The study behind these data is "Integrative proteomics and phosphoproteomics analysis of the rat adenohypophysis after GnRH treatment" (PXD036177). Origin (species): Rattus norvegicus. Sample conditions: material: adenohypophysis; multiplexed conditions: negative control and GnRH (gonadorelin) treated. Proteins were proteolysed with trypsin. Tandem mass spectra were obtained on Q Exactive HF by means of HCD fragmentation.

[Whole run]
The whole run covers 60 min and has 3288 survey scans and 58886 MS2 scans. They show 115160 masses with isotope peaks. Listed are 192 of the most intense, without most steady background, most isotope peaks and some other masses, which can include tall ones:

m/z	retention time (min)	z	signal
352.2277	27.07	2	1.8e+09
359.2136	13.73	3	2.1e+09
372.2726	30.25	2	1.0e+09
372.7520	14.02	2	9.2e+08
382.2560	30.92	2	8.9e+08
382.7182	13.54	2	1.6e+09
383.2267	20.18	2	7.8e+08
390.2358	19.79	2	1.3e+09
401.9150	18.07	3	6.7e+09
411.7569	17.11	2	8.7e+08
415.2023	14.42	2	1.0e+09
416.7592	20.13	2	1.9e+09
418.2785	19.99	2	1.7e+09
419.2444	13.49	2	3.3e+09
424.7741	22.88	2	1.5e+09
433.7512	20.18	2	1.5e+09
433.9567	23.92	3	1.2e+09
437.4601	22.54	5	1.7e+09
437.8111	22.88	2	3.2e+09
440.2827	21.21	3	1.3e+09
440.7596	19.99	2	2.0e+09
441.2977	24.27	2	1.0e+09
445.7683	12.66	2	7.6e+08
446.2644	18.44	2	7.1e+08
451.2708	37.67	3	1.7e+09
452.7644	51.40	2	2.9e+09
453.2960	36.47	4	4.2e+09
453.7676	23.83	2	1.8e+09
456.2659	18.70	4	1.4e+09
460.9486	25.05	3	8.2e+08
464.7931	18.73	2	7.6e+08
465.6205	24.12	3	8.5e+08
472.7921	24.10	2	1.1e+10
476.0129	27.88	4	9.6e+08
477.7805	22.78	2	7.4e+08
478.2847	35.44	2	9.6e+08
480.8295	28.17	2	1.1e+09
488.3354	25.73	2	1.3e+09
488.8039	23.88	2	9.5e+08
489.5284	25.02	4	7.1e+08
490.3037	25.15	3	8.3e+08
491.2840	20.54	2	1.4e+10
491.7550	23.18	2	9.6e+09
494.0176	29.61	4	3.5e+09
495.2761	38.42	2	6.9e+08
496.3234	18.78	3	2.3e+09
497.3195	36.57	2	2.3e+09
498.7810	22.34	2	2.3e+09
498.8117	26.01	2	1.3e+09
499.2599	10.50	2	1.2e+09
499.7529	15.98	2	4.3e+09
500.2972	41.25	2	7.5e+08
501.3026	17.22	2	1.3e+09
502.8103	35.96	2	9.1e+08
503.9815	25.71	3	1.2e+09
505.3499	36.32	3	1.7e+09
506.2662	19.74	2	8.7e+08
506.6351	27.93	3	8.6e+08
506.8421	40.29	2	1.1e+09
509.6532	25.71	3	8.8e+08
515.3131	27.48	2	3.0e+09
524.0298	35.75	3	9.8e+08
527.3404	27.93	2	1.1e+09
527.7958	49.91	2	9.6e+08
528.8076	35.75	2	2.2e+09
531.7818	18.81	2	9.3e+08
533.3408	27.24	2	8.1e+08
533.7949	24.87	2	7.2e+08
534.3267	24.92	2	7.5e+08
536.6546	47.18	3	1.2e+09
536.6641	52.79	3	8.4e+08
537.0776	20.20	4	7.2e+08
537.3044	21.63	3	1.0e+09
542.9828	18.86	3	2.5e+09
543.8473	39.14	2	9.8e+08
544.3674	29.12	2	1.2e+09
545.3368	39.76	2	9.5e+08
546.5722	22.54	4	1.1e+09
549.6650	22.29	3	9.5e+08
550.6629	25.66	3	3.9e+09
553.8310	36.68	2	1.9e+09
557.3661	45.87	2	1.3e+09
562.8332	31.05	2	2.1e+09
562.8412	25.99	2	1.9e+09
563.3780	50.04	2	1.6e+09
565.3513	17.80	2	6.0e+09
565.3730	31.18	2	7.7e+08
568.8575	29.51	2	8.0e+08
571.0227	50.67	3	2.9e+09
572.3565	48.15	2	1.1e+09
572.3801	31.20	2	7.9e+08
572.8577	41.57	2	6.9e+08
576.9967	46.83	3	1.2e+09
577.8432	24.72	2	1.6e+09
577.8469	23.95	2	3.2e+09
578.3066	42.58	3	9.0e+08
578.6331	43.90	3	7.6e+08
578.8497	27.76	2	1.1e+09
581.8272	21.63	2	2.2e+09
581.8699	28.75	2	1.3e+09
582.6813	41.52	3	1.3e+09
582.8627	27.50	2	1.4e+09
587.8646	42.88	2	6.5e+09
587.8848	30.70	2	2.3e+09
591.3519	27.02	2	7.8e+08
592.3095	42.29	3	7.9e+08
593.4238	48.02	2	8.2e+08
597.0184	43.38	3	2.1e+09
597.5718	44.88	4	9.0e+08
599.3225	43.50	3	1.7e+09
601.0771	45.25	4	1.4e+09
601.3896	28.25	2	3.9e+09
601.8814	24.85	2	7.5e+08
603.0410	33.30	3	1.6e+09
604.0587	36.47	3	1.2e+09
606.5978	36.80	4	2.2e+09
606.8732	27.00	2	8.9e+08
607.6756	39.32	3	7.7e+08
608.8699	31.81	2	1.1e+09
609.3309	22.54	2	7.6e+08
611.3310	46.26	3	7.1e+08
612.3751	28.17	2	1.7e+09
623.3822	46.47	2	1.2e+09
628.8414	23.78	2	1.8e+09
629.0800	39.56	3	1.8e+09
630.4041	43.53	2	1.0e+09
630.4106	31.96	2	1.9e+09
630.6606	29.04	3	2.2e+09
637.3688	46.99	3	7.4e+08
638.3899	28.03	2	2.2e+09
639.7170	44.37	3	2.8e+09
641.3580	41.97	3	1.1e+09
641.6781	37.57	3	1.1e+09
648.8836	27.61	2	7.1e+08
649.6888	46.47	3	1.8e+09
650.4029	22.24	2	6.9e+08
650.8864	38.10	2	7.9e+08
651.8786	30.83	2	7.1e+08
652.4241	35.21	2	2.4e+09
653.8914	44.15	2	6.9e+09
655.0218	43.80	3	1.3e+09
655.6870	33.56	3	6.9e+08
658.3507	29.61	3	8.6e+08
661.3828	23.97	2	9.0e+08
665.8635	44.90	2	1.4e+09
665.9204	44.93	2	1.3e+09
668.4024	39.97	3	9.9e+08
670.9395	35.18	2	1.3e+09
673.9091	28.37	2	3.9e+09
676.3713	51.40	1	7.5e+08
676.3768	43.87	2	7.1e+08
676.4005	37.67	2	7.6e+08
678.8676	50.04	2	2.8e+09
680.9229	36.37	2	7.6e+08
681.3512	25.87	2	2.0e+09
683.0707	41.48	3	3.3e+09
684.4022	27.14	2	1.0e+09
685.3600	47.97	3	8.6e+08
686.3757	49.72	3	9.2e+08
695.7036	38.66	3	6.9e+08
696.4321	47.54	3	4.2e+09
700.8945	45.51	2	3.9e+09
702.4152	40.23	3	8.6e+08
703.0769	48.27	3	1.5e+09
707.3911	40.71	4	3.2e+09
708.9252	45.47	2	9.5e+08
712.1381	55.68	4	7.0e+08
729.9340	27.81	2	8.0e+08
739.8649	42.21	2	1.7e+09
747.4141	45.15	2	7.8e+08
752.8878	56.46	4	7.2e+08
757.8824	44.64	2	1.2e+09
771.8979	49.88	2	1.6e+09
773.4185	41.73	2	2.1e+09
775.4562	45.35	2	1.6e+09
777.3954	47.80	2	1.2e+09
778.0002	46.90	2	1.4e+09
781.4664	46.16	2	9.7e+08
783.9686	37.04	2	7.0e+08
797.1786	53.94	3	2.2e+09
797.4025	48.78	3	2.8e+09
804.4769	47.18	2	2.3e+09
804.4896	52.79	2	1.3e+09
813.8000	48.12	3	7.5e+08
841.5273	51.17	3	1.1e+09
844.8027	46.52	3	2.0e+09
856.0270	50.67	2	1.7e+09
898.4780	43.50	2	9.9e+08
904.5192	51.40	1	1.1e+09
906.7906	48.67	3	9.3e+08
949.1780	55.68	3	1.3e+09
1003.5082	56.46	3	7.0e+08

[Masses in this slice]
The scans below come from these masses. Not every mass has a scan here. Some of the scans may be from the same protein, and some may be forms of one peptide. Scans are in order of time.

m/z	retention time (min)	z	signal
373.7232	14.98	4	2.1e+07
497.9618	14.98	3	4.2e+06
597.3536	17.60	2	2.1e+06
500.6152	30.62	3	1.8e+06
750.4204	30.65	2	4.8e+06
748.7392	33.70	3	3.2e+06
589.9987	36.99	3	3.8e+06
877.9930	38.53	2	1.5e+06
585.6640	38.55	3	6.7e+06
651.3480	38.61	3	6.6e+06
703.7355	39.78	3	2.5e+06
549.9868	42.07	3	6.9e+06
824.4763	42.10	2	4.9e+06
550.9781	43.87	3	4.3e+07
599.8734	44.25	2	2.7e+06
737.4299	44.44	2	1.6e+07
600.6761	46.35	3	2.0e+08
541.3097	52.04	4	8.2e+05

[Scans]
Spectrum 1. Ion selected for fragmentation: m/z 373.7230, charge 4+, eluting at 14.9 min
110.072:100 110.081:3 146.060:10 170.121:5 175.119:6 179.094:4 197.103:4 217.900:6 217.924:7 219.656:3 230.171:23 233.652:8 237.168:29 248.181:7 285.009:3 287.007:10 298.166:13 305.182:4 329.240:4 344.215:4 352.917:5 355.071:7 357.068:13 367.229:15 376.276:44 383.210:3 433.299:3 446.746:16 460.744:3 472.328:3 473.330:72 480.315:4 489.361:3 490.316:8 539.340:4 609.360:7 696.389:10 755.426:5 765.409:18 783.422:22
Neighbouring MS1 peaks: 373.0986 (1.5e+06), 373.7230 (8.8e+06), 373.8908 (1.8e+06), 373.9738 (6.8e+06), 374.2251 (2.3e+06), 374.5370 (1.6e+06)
Putative peptide: (+229.16)-HLESSHVPK(+229.16) (99%)
Source protein: Oxidoreductase NAD-binding domain-containing protein 1 (Oxnad1, A6KFX2)
Identified fragments: {"110.072": "imm H", "230.171": "cleaved tag", "237.168": "y2²⁺", "305.182": "b3²⁺", "367.229": "b1", "376.276": "y1", "383.210": "b5-H2O²⁺", "460.744": "b6²⁺", "473.330": "y2", "480.315": "b2", "609.360": "b3", "696.389": "b4", "755.426": "a5", "765.409": "b5-H2O", "783.422": "b5"}

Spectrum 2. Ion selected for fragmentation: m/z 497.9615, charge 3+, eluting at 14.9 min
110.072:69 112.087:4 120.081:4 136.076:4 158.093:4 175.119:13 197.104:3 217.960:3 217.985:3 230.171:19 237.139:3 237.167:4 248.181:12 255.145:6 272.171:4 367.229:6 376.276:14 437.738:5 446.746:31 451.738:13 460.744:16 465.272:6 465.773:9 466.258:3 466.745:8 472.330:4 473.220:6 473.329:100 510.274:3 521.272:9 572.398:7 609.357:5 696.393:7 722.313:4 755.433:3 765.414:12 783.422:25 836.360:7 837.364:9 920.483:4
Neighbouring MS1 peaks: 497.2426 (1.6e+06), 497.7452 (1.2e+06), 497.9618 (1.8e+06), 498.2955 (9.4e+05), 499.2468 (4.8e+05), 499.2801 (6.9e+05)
Same neutral mass as scan 1, at another charge and at about the same time. Shared peaks include that scan's b1, b3, b4, b5, b6²⁺, y1, y2 and y2²⁺.
Putative peptide: (+229.16)-HLESSHVPK(+229.16) (99%)
Source protein: Oxidoreductase NAD-binding domain-containing protein 1 (Oxnad1, A6KFX2)
Identified fragments: {"110.072": "imm H", "230.171": "cleaved tag", "237.167": "y2²⁺", "367.229": "b1", "376.276": "y1", "451.738": "b6-H2O²⁺", "460.744": "b6²⁺", "473.329": "y2", "510.274": "b7²⁺", "572.398": "y3", "609.357": "b3", "696.393": "b4", "765.414": "b5-H2O", "783.422": "b5", "920.483": "b6"}

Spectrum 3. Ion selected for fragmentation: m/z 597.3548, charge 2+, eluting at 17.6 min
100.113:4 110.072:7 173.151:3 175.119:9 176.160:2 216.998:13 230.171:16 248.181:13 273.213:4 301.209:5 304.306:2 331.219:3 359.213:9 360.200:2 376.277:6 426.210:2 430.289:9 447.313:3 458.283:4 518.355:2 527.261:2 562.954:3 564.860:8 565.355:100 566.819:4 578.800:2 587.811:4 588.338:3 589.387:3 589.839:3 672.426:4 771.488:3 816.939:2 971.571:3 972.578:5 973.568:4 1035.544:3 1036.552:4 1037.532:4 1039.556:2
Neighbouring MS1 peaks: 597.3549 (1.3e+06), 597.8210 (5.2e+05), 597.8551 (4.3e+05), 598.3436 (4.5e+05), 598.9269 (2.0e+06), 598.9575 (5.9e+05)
Putative peptide: (+229.16)-EVM(+15.99)AAAK(+229.16) (99%)
Source protein: Oxidoreductase NAD-binding domain-containing protein 1 (Oxnad1, A6KFX2)
Identified fragments: {"230.171": "cleaved tag", "331.219": "a1", "359.213": "b1", "360.200": "y5-NH3²⁺", "376.277": "y1", "430.289": "a2", "447.313": "y2", "458.283": "b2", "518.355": "y3", "565.355": "precursor-CH4SO²⁺", "589.387": "y4", "672.426": "y5-CH4SO"}

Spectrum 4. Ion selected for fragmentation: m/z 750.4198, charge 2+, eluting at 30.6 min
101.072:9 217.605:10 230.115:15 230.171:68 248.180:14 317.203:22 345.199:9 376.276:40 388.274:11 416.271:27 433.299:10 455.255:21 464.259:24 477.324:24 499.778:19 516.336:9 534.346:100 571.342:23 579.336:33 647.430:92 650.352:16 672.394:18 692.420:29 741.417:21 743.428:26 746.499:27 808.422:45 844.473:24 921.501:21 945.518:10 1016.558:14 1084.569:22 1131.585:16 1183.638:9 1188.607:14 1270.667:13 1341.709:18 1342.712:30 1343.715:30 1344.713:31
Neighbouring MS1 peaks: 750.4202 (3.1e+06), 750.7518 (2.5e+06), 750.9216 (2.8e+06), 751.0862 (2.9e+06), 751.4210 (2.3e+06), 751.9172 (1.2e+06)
Putative peptide: (+229.16)-SVYLGTGC(+57.02)GK(+229.16) (99%)
Source protein: CDKN2A-interacting protein (Cdkn2aip, Q5U2X0)
Identified fragments: {"230.171": "cleaved tag", "317.203": "b1", "376.276": "y1", "388.274": "a2", "416.271": "b2", "433.299": "y2", "579.336": "b3", "650.352": "y4", "692.420": "b4", "741.417": "precursor-H2O²⁺", "808.422": "y6", "921.501": "y7", "1084.569": "y8", "1183.638": "y9"}
Probable co-eluting peptide: (+229.16)-NQVTATTADGSTQVIGTK(+229.16), charge 3, m/z 750.75; its peaks: y2 477.324, y3 534.346, b3 571.342, y4 647.430, b4 672.394, b5 743.428, y5 746.499, b6 844.473, b7 945.518, b8 1016.558, b9 1131.585, b10 1188.607

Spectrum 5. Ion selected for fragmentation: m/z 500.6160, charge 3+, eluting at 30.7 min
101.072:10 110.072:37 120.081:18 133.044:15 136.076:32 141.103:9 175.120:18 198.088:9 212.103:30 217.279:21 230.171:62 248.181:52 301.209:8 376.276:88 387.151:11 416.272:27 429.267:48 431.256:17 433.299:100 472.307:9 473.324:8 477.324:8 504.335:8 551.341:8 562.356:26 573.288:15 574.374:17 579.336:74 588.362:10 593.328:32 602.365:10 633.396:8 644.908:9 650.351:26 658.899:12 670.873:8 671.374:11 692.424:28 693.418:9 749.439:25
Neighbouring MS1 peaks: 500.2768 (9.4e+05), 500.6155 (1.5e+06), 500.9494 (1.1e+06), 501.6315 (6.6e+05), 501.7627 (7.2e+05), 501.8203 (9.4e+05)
The same neutral mass as scan 4, in a different charge state and at about the same time. Shared peaks include that scan's b2, b3, b4, y1, y2 and y4.
Putative peptide: (+229.16)-SVYLGTGC(+57.02)GK(+229.16) (99%)
Source protein: CDKN2A-interacting protein (Cdkn2aip, Q5U2X0)
Identified fragments: {"133.044": "imm C(cam)", "136.076": "imm Y", "230.171": "cleaved tag", "376.276": "y1", "416.272": "b2", "433.299": "y2", "551.341": "a3", "579.336": "b3", "593.328": "y3", "650.351": "y4", "692.424": "b4", "749.439": "b5"}

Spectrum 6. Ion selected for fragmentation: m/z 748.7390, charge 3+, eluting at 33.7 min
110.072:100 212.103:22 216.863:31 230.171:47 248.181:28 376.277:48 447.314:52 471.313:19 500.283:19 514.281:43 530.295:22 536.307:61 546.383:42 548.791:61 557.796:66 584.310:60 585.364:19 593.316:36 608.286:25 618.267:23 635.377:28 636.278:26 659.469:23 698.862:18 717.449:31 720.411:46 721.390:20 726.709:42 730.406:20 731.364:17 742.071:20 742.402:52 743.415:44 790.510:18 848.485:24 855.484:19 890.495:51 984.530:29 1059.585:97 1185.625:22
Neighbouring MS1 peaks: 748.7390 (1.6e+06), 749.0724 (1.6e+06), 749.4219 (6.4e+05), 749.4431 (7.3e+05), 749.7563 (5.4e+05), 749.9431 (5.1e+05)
Putative peptide: (+229.16)-LNQASFHSAPNVNVC(+57.02)K(+229.16) (98%)
Source protein: Synaptophysin-like 1 (Sypl1, A0A8I6A9F2)
Identified fragments: {"110.072": "imm H", "212.103": "internal PN", "230.171": "cleaved tag", "376.277": "y1", "514.281": "b7²⁺", "530.295": "y7²⁺", "536.307": "y2", "548.791": "b8-H2O²⁺", "557.796": "b8²⁺", "584.310": "b9-H2O²⁺", "593.316": "b9²⁺", "635.377": "y3", "698.862": "b11²⁺", "848.485": "y5", "890.495": "b6", "1059.585": "y7", "1185.625": "b9"}

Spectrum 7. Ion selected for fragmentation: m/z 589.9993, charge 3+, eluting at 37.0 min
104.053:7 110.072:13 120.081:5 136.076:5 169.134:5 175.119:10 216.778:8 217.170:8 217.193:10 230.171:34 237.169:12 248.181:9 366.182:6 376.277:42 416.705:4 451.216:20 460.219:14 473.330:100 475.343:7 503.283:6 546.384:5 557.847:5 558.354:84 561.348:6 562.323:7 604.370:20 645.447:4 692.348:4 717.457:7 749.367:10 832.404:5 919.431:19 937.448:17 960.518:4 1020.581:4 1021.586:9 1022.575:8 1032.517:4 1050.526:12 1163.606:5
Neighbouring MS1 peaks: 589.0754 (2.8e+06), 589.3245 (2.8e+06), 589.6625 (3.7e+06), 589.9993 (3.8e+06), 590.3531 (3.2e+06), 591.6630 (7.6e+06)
Putative peptide: (+229.16)-NSSSSGTSLLMPK(+229.16) at M+1 (99%)
Source protein: CDKN2A-interacting protein (Cdkn2aip, Q5U2X0)
Identified fragments: {"104.053": "imm M", "230.171": "cleaved tag", "237.169": "y2²⁺", "376.277": "y1", "473.330": "y2", "604.370": "y3", "692.348": "b5", "717.457": "y4", "749.367": "b6", "832.404": "b7-H2O", "919.431": "b8-H2O", "937.448": "b8", "1032.517": "b9-H2O", "1050.526": "b9", "1163.606": "b10"}

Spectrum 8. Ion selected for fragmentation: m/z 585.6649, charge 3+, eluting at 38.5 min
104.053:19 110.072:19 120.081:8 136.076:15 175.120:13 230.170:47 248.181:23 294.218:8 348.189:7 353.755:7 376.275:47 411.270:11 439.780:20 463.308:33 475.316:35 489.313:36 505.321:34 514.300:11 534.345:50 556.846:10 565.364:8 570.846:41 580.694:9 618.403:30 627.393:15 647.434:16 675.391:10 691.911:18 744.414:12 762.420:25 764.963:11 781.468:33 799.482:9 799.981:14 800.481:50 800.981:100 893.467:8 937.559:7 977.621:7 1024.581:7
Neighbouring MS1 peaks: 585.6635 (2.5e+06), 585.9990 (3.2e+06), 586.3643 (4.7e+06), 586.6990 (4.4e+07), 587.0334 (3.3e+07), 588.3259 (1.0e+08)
Putative peptide: (+229.16)-STSLGSMSQLASK(+229.16) (99%)
Source protein: CDKN2A-interacting protein (Cdkn2aip, Q5U2X0)
Identified fragments: {"104.053": "imm M", "230.170": "cleaved tag", "376.275": "y1", "463.308": "y2", "534.345": "y3", "647.434": "y4", "675.391": "b5", "744.414": "b6-H2O", "762.420": "b6", "893.467": "b7"}

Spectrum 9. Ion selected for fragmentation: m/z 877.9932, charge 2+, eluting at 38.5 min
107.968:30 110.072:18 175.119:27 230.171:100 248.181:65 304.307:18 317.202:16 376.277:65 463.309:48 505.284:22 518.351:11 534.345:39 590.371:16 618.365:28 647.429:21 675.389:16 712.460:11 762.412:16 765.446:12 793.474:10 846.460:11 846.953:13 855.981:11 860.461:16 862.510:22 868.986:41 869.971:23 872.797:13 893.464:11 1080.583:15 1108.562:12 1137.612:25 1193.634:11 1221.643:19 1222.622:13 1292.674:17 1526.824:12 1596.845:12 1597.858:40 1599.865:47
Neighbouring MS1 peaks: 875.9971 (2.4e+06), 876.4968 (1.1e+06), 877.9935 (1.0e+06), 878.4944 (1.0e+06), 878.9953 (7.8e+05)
Same neutral mass as scan 8, at another charge and at about the same time. The peaks in common include scan 8's b5, b6, b7, y1, y2, y3 and y4.
Putative peptide: (+229.16)-STSLGSMSQLASK(+229.16) (99%)
Source protein: CDKN2A-interacting protein (Cdkn2aip, Q5U2X0)
Identified fragments: {"230.171": "cleaved tag", "317.202": "b1", "376.277": "y1", "463.309": "y2", "505.284": "b3", "534.345": "y3", "590.371": "a4", "618.365": "b4", "647.429": "y4", "675.389": "b5", "762.412": "b6", "862.510": "y6", "868.986": "precursor-H2O²⁺", "893.464": "b7", "1080.583": "y8", "1108.562": "b9", "1137.612": "y9", "1193.634": "a10", "1221.643": "b10", "1292.674": "b11"}

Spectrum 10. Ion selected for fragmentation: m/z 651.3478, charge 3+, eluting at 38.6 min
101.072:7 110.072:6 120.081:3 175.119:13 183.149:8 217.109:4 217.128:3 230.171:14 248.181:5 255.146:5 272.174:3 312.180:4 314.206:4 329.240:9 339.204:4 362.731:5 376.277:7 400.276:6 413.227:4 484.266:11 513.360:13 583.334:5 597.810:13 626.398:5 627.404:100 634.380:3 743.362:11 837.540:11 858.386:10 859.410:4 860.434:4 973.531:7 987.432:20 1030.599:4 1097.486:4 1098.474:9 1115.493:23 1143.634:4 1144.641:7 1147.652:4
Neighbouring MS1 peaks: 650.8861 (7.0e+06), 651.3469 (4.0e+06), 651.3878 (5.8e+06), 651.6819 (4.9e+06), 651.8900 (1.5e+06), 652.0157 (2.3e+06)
Putative peptide: (+229.16)-LGLNPLQEDC(+57.02)VATHR (99%)
Source protein: Hexokinase-2 (Hk2, P27881)
Identified fragments: {"101.072": "imm Q", "110.072": "imm H", "175.119": "y1", "230.171": "cleaved tag", "312.180": "y2", "339.204": "internal PLQ", "400.276": "b2", "413.227": "y3", "484.266": "y4", "513.360": "b3", "583.334": "y5", "627.404": "b4", "743.362": "y6", "837.540": "b6", "858.386": "y7", "987.432": "y8", "1097.486": "y9-H2O", "1098.474": "y9-NH3", "1115.493": "y9"}

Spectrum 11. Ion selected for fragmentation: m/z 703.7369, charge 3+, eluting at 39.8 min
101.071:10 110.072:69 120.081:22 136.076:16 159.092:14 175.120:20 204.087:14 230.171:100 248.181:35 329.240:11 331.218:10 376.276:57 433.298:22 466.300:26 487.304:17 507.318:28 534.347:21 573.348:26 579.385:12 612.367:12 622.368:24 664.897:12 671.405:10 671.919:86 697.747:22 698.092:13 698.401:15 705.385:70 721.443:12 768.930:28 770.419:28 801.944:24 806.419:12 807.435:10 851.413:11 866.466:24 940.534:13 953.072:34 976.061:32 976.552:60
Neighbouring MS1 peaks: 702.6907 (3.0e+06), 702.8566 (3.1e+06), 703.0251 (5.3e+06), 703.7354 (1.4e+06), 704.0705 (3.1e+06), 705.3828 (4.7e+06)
Putative peptide: (+229.16)-TLEPSEK(+229.16)PFDMK(+229.16) (99%)
Source protein: Coatomer subunit gamma-2 (Copg2, D4ABY2)
Identified fragments: {"120.081": "imm F", "230.171": "cleaved tag", "331.218": "b1", "376.276": "y1", "507.318": "y2", "573.348": "b3", "612.367": "y6²⁺", "622.368": "b7²⁺", "768.930": "y9²⁺", "801.944": "b10²⁺", "866.466": "y5"}

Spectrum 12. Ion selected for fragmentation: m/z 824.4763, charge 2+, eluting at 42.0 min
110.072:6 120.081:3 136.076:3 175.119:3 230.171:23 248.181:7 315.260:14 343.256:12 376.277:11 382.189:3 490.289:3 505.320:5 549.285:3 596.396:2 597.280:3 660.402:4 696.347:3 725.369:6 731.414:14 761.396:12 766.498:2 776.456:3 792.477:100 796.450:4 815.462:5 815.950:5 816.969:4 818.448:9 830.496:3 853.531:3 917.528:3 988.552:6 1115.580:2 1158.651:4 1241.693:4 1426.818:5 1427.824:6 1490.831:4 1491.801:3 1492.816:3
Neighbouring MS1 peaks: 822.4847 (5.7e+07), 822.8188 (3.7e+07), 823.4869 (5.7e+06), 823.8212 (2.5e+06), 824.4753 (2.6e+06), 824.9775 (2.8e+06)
Putative peptide: (+229.16)-IM(+15.99)GLGLSPEEK(+229.16) (99%)
Source protein: Apoptosis-inducing factor 1, mitochondrial (Aifm1, Q9JM53)
Identified fragments: {"230.171": "cleaved tag", "315.260": "a1", "343.256": "b1", "376.277": "y1", "490.289": "b2", "505.320": "y2", "596.396": "b4-CH4SO", "660.402": "b4", "731.414": "y4", "766.498": "b6-CH4SO", "792.477": "precursor-CH4SO²⁺", "815.462": "precursor-H2O²⁺", "815.950": "precursor-NH3²⁺", "818.448": "y5", "830.496": "b6", "853.531": "b7-CH4SO", "917.528": "b7", "988.552": "y7", "1158.651": "y9", "1241.693": "y10-CH4SO"}

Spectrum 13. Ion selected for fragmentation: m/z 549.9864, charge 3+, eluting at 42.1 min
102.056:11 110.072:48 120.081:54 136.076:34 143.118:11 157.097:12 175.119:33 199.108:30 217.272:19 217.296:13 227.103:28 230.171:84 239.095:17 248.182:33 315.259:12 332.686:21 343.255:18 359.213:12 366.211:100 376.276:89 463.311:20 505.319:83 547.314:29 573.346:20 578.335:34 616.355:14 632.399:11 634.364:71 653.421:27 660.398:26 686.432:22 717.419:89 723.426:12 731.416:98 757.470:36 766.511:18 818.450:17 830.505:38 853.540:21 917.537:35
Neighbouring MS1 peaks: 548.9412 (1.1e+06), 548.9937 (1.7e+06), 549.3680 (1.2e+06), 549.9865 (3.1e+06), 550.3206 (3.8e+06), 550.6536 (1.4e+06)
Same neutral mass as scan 12, at another charge and at about the same time. Shared peaks include scan 12's b1, b4, b6, b7, y1, y2, y4 and y5.
Putative peptide: (+229.16)-IM(+15.99)GLGLSPEEK(+229.16) (99%)
Source protein: Apoptosis-inducing factor 1, mitochondrial (Aifm1, Q9JM53)
Identified fragments: {"102.056": "imm E", "199.108": "internal PE-CO", "227.103": "internal PE", "230.171": "cleaved tag", "315.259": "a1", "343.255": "b1", "366.211": "y4²⁺", "376.276": "y1", "505.319": "y2", "547.314": "b3", "616.355": "y3-H2O", "632.399": "a4", "634.364": "y3", "653.421": "b5-CH4SO", "660.398": "b4", "717.419": "b5", "731.416": "y4", "766.511": "b6-CH4SO", "818.450": "y5", "830.505": "b6", "853.540": "b7-CH4SO", "917.537": "b7"}

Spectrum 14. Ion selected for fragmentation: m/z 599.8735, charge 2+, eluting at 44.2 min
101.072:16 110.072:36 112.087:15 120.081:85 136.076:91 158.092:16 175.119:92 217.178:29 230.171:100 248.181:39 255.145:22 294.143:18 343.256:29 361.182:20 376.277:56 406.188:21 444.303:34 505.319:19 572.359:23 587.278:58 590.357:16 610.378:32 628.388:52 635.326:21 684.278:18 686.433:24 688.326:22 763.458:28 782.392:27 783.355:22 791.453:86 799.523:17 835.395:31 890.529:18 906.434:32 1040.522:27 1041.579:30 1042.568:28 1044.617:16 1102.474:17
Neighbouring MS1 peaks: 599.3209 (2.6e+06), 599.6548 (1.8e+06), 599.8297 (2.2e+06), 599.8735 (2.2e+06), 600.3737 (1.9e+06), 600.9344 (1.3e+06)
Putative peptide: (+229.16)-LETLLQPR (98%)
Source protein: Bromodomain containing 1 (Brd1, D3ZUW8)
Identified fragments: {"101.072": "imm Q", "112.087": "imm R-NH3", "158.092": "y1-NH3", "175.119": "y1", "230.171": "cleaved tag", "255.145": "y2-NH3", "343.256": "b1", "444.303": "a2", "686.433": "b4", "799.523": "b5"}
Probable co-eluting peptide: (+229.16)-ITPSYVAFTPEGER, charge 3, m/z 599.32; its peaks: y3 361.182, y5 587.278, b4 628.388, y6 688.326, b5 791.453, y7 835.395, y8 906.434

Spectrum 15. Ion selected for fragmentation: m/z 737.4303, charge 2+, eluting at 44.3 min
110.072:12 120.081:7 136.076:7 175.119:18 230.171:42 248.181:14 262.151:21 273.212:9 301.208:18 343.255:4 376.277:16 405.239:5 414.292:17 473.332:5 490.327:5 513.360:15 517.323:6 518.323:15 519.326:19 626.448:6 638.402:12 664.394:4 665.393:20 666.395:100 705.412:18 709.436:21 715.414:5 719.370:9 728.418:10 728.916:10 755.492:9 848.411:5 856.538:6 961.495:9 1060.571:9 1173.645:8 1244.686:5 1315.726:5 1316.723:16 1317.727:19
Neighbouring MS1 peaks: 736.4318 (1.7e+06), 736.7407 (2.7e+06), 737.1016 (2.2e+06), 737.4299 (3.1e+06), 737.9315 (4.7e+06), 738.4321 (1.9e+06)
Putative peptide: (+229.16)-ALVLETLNESR (99%)
Source protein: RUS family member 1 (Rusf1, Q499P8)
Identified fragments: {"175.119": "y1", "230.171": "cleaved tag", "262.151": "y2", "273.212": "a1", "301.208": "b1", "414.292": "b2", "513.360": "b3", "626.448": "b4", "719.370": "y6", "728.418": "precursor-H2O²⁺", "728.916": "precursor-NH3²⁺", "755.492": "b5", "848.411": "y7", "856.538": "b6", "961.495": "y8", "1060.571": "y9", "1173.645": "y10"}

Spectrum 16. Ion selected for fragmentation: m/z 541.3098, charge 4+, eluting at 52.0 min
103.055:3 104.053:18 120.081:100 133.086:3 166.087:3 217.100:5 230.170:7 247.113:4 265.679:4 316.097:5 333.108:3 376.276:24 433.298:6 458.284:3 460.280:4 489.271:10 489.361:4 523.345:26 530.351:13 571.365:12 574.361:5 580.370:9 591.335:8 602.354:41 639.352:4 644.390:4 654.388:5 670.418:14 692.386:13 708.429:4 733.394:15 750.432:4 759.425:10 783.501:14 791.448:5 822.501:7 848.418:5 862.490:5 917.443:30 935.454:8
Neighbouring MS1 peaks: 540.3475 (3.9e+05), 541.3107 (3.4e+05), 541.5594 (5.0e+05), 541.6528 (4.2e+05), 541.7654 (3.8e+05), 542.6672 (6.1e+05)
Putative peptide: (+229.16)-TVFDVAVDELSLNPGK(+229.16) (90%)
Source protein: Hexokinase-2 (Hk2, P27881)
Identified fragments: {"120.081": "imm F", "230.170": "cleaved tag", "265.679": "y3²⁺", "376.276": "y1", "433.298": "y2", "530.351": "y3", "644.390": "y4", "692.386": "b4", "791.448": "b5", "862.490": "b6"}

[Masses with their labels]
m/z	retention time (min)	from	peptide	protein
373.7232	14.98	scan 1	(+229.16)-HLESSHVPK(+229.16)	Oxnad1
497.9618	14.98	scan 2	(+229.16)-HLESSHVPK(+229.16)	Oxnad1
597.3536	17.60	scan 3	(+229.16)-EVM(+15.99)AAAK(+229.16)	Oxnad1
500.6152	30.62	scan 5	(+229.16)-SVYLGTGC(+57.02)GK(+229.16)	Cdkn2aip
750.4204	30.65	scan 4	(+229.16)-SVYLGTGC(+57.02)GK(+229.16)	Cdkn2aip
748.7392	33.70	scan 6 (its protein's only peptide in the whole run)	(+229.16)-LNQASFHSAPNVNVC(+57.02)K(+229.16)	Sypl1 (rests on one peptide)
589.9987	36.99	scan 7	(+229.16)-NSSSSGTSLLMPK(+229.16) at M+1	Cdkn2aip
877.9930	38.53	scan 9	(+229.16)-STSLGSMSQLASK(+229.16)	Cdkn2aip
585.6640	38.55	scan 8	(+229.16)-STSLGSMSQLASK(+229.16)	Cdkn2aip
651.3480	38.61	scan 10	(+229.16)-LGLNPLQEDC(+57.02)VATHR	Hk2
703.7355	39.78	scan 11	(+229.16)-TLEPSEK(+229.16)PFDMK(+229.16)	Copg2
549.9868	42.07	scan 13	(+229.16)-IM(+15.99)GLGLSPEEK(+229.16)	Aifm1
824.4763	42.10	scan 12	(+229.16)-IM(+15.99)GLGLSPEEK(+229.16)	Aifm1
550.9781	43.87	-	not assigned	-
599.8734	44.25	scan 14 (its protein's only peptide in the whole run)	(+229.16)-LETLLQPR	Brd1 (rests on one peptide)
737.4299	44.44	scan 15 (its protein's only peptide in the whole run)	(+229.16)-ALVLETLNESR	Rusf1 (rests on one peptide)
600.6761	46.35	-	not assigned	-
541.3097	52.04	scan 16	(+229.16)-TVFDVAVDELSLNPGK(+229.16)	Hk2

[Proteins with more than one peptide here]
- Scans 1, 2 and 3: 2 peptides of Oxidoreductase NAD-binding domain-containing protein 1 (Oxnad1, A6KFX2). These scans cover residues 83-89 and 317-325 of its 334 residues.
- Scans 4, 5, 7, 8 and 9: 3 peptides of CDKN2A-interacting protein (Cdkn2aip, Q5U2X0). These scans cover residues 330-342, 376-388 and 499-508 of its 570 residues.
- Scans 10 and 16: 2 peptides of Hexokinase-2 (Hk2, P27881). These scans cover residues 359-373 and 723-738 of its 917 residues.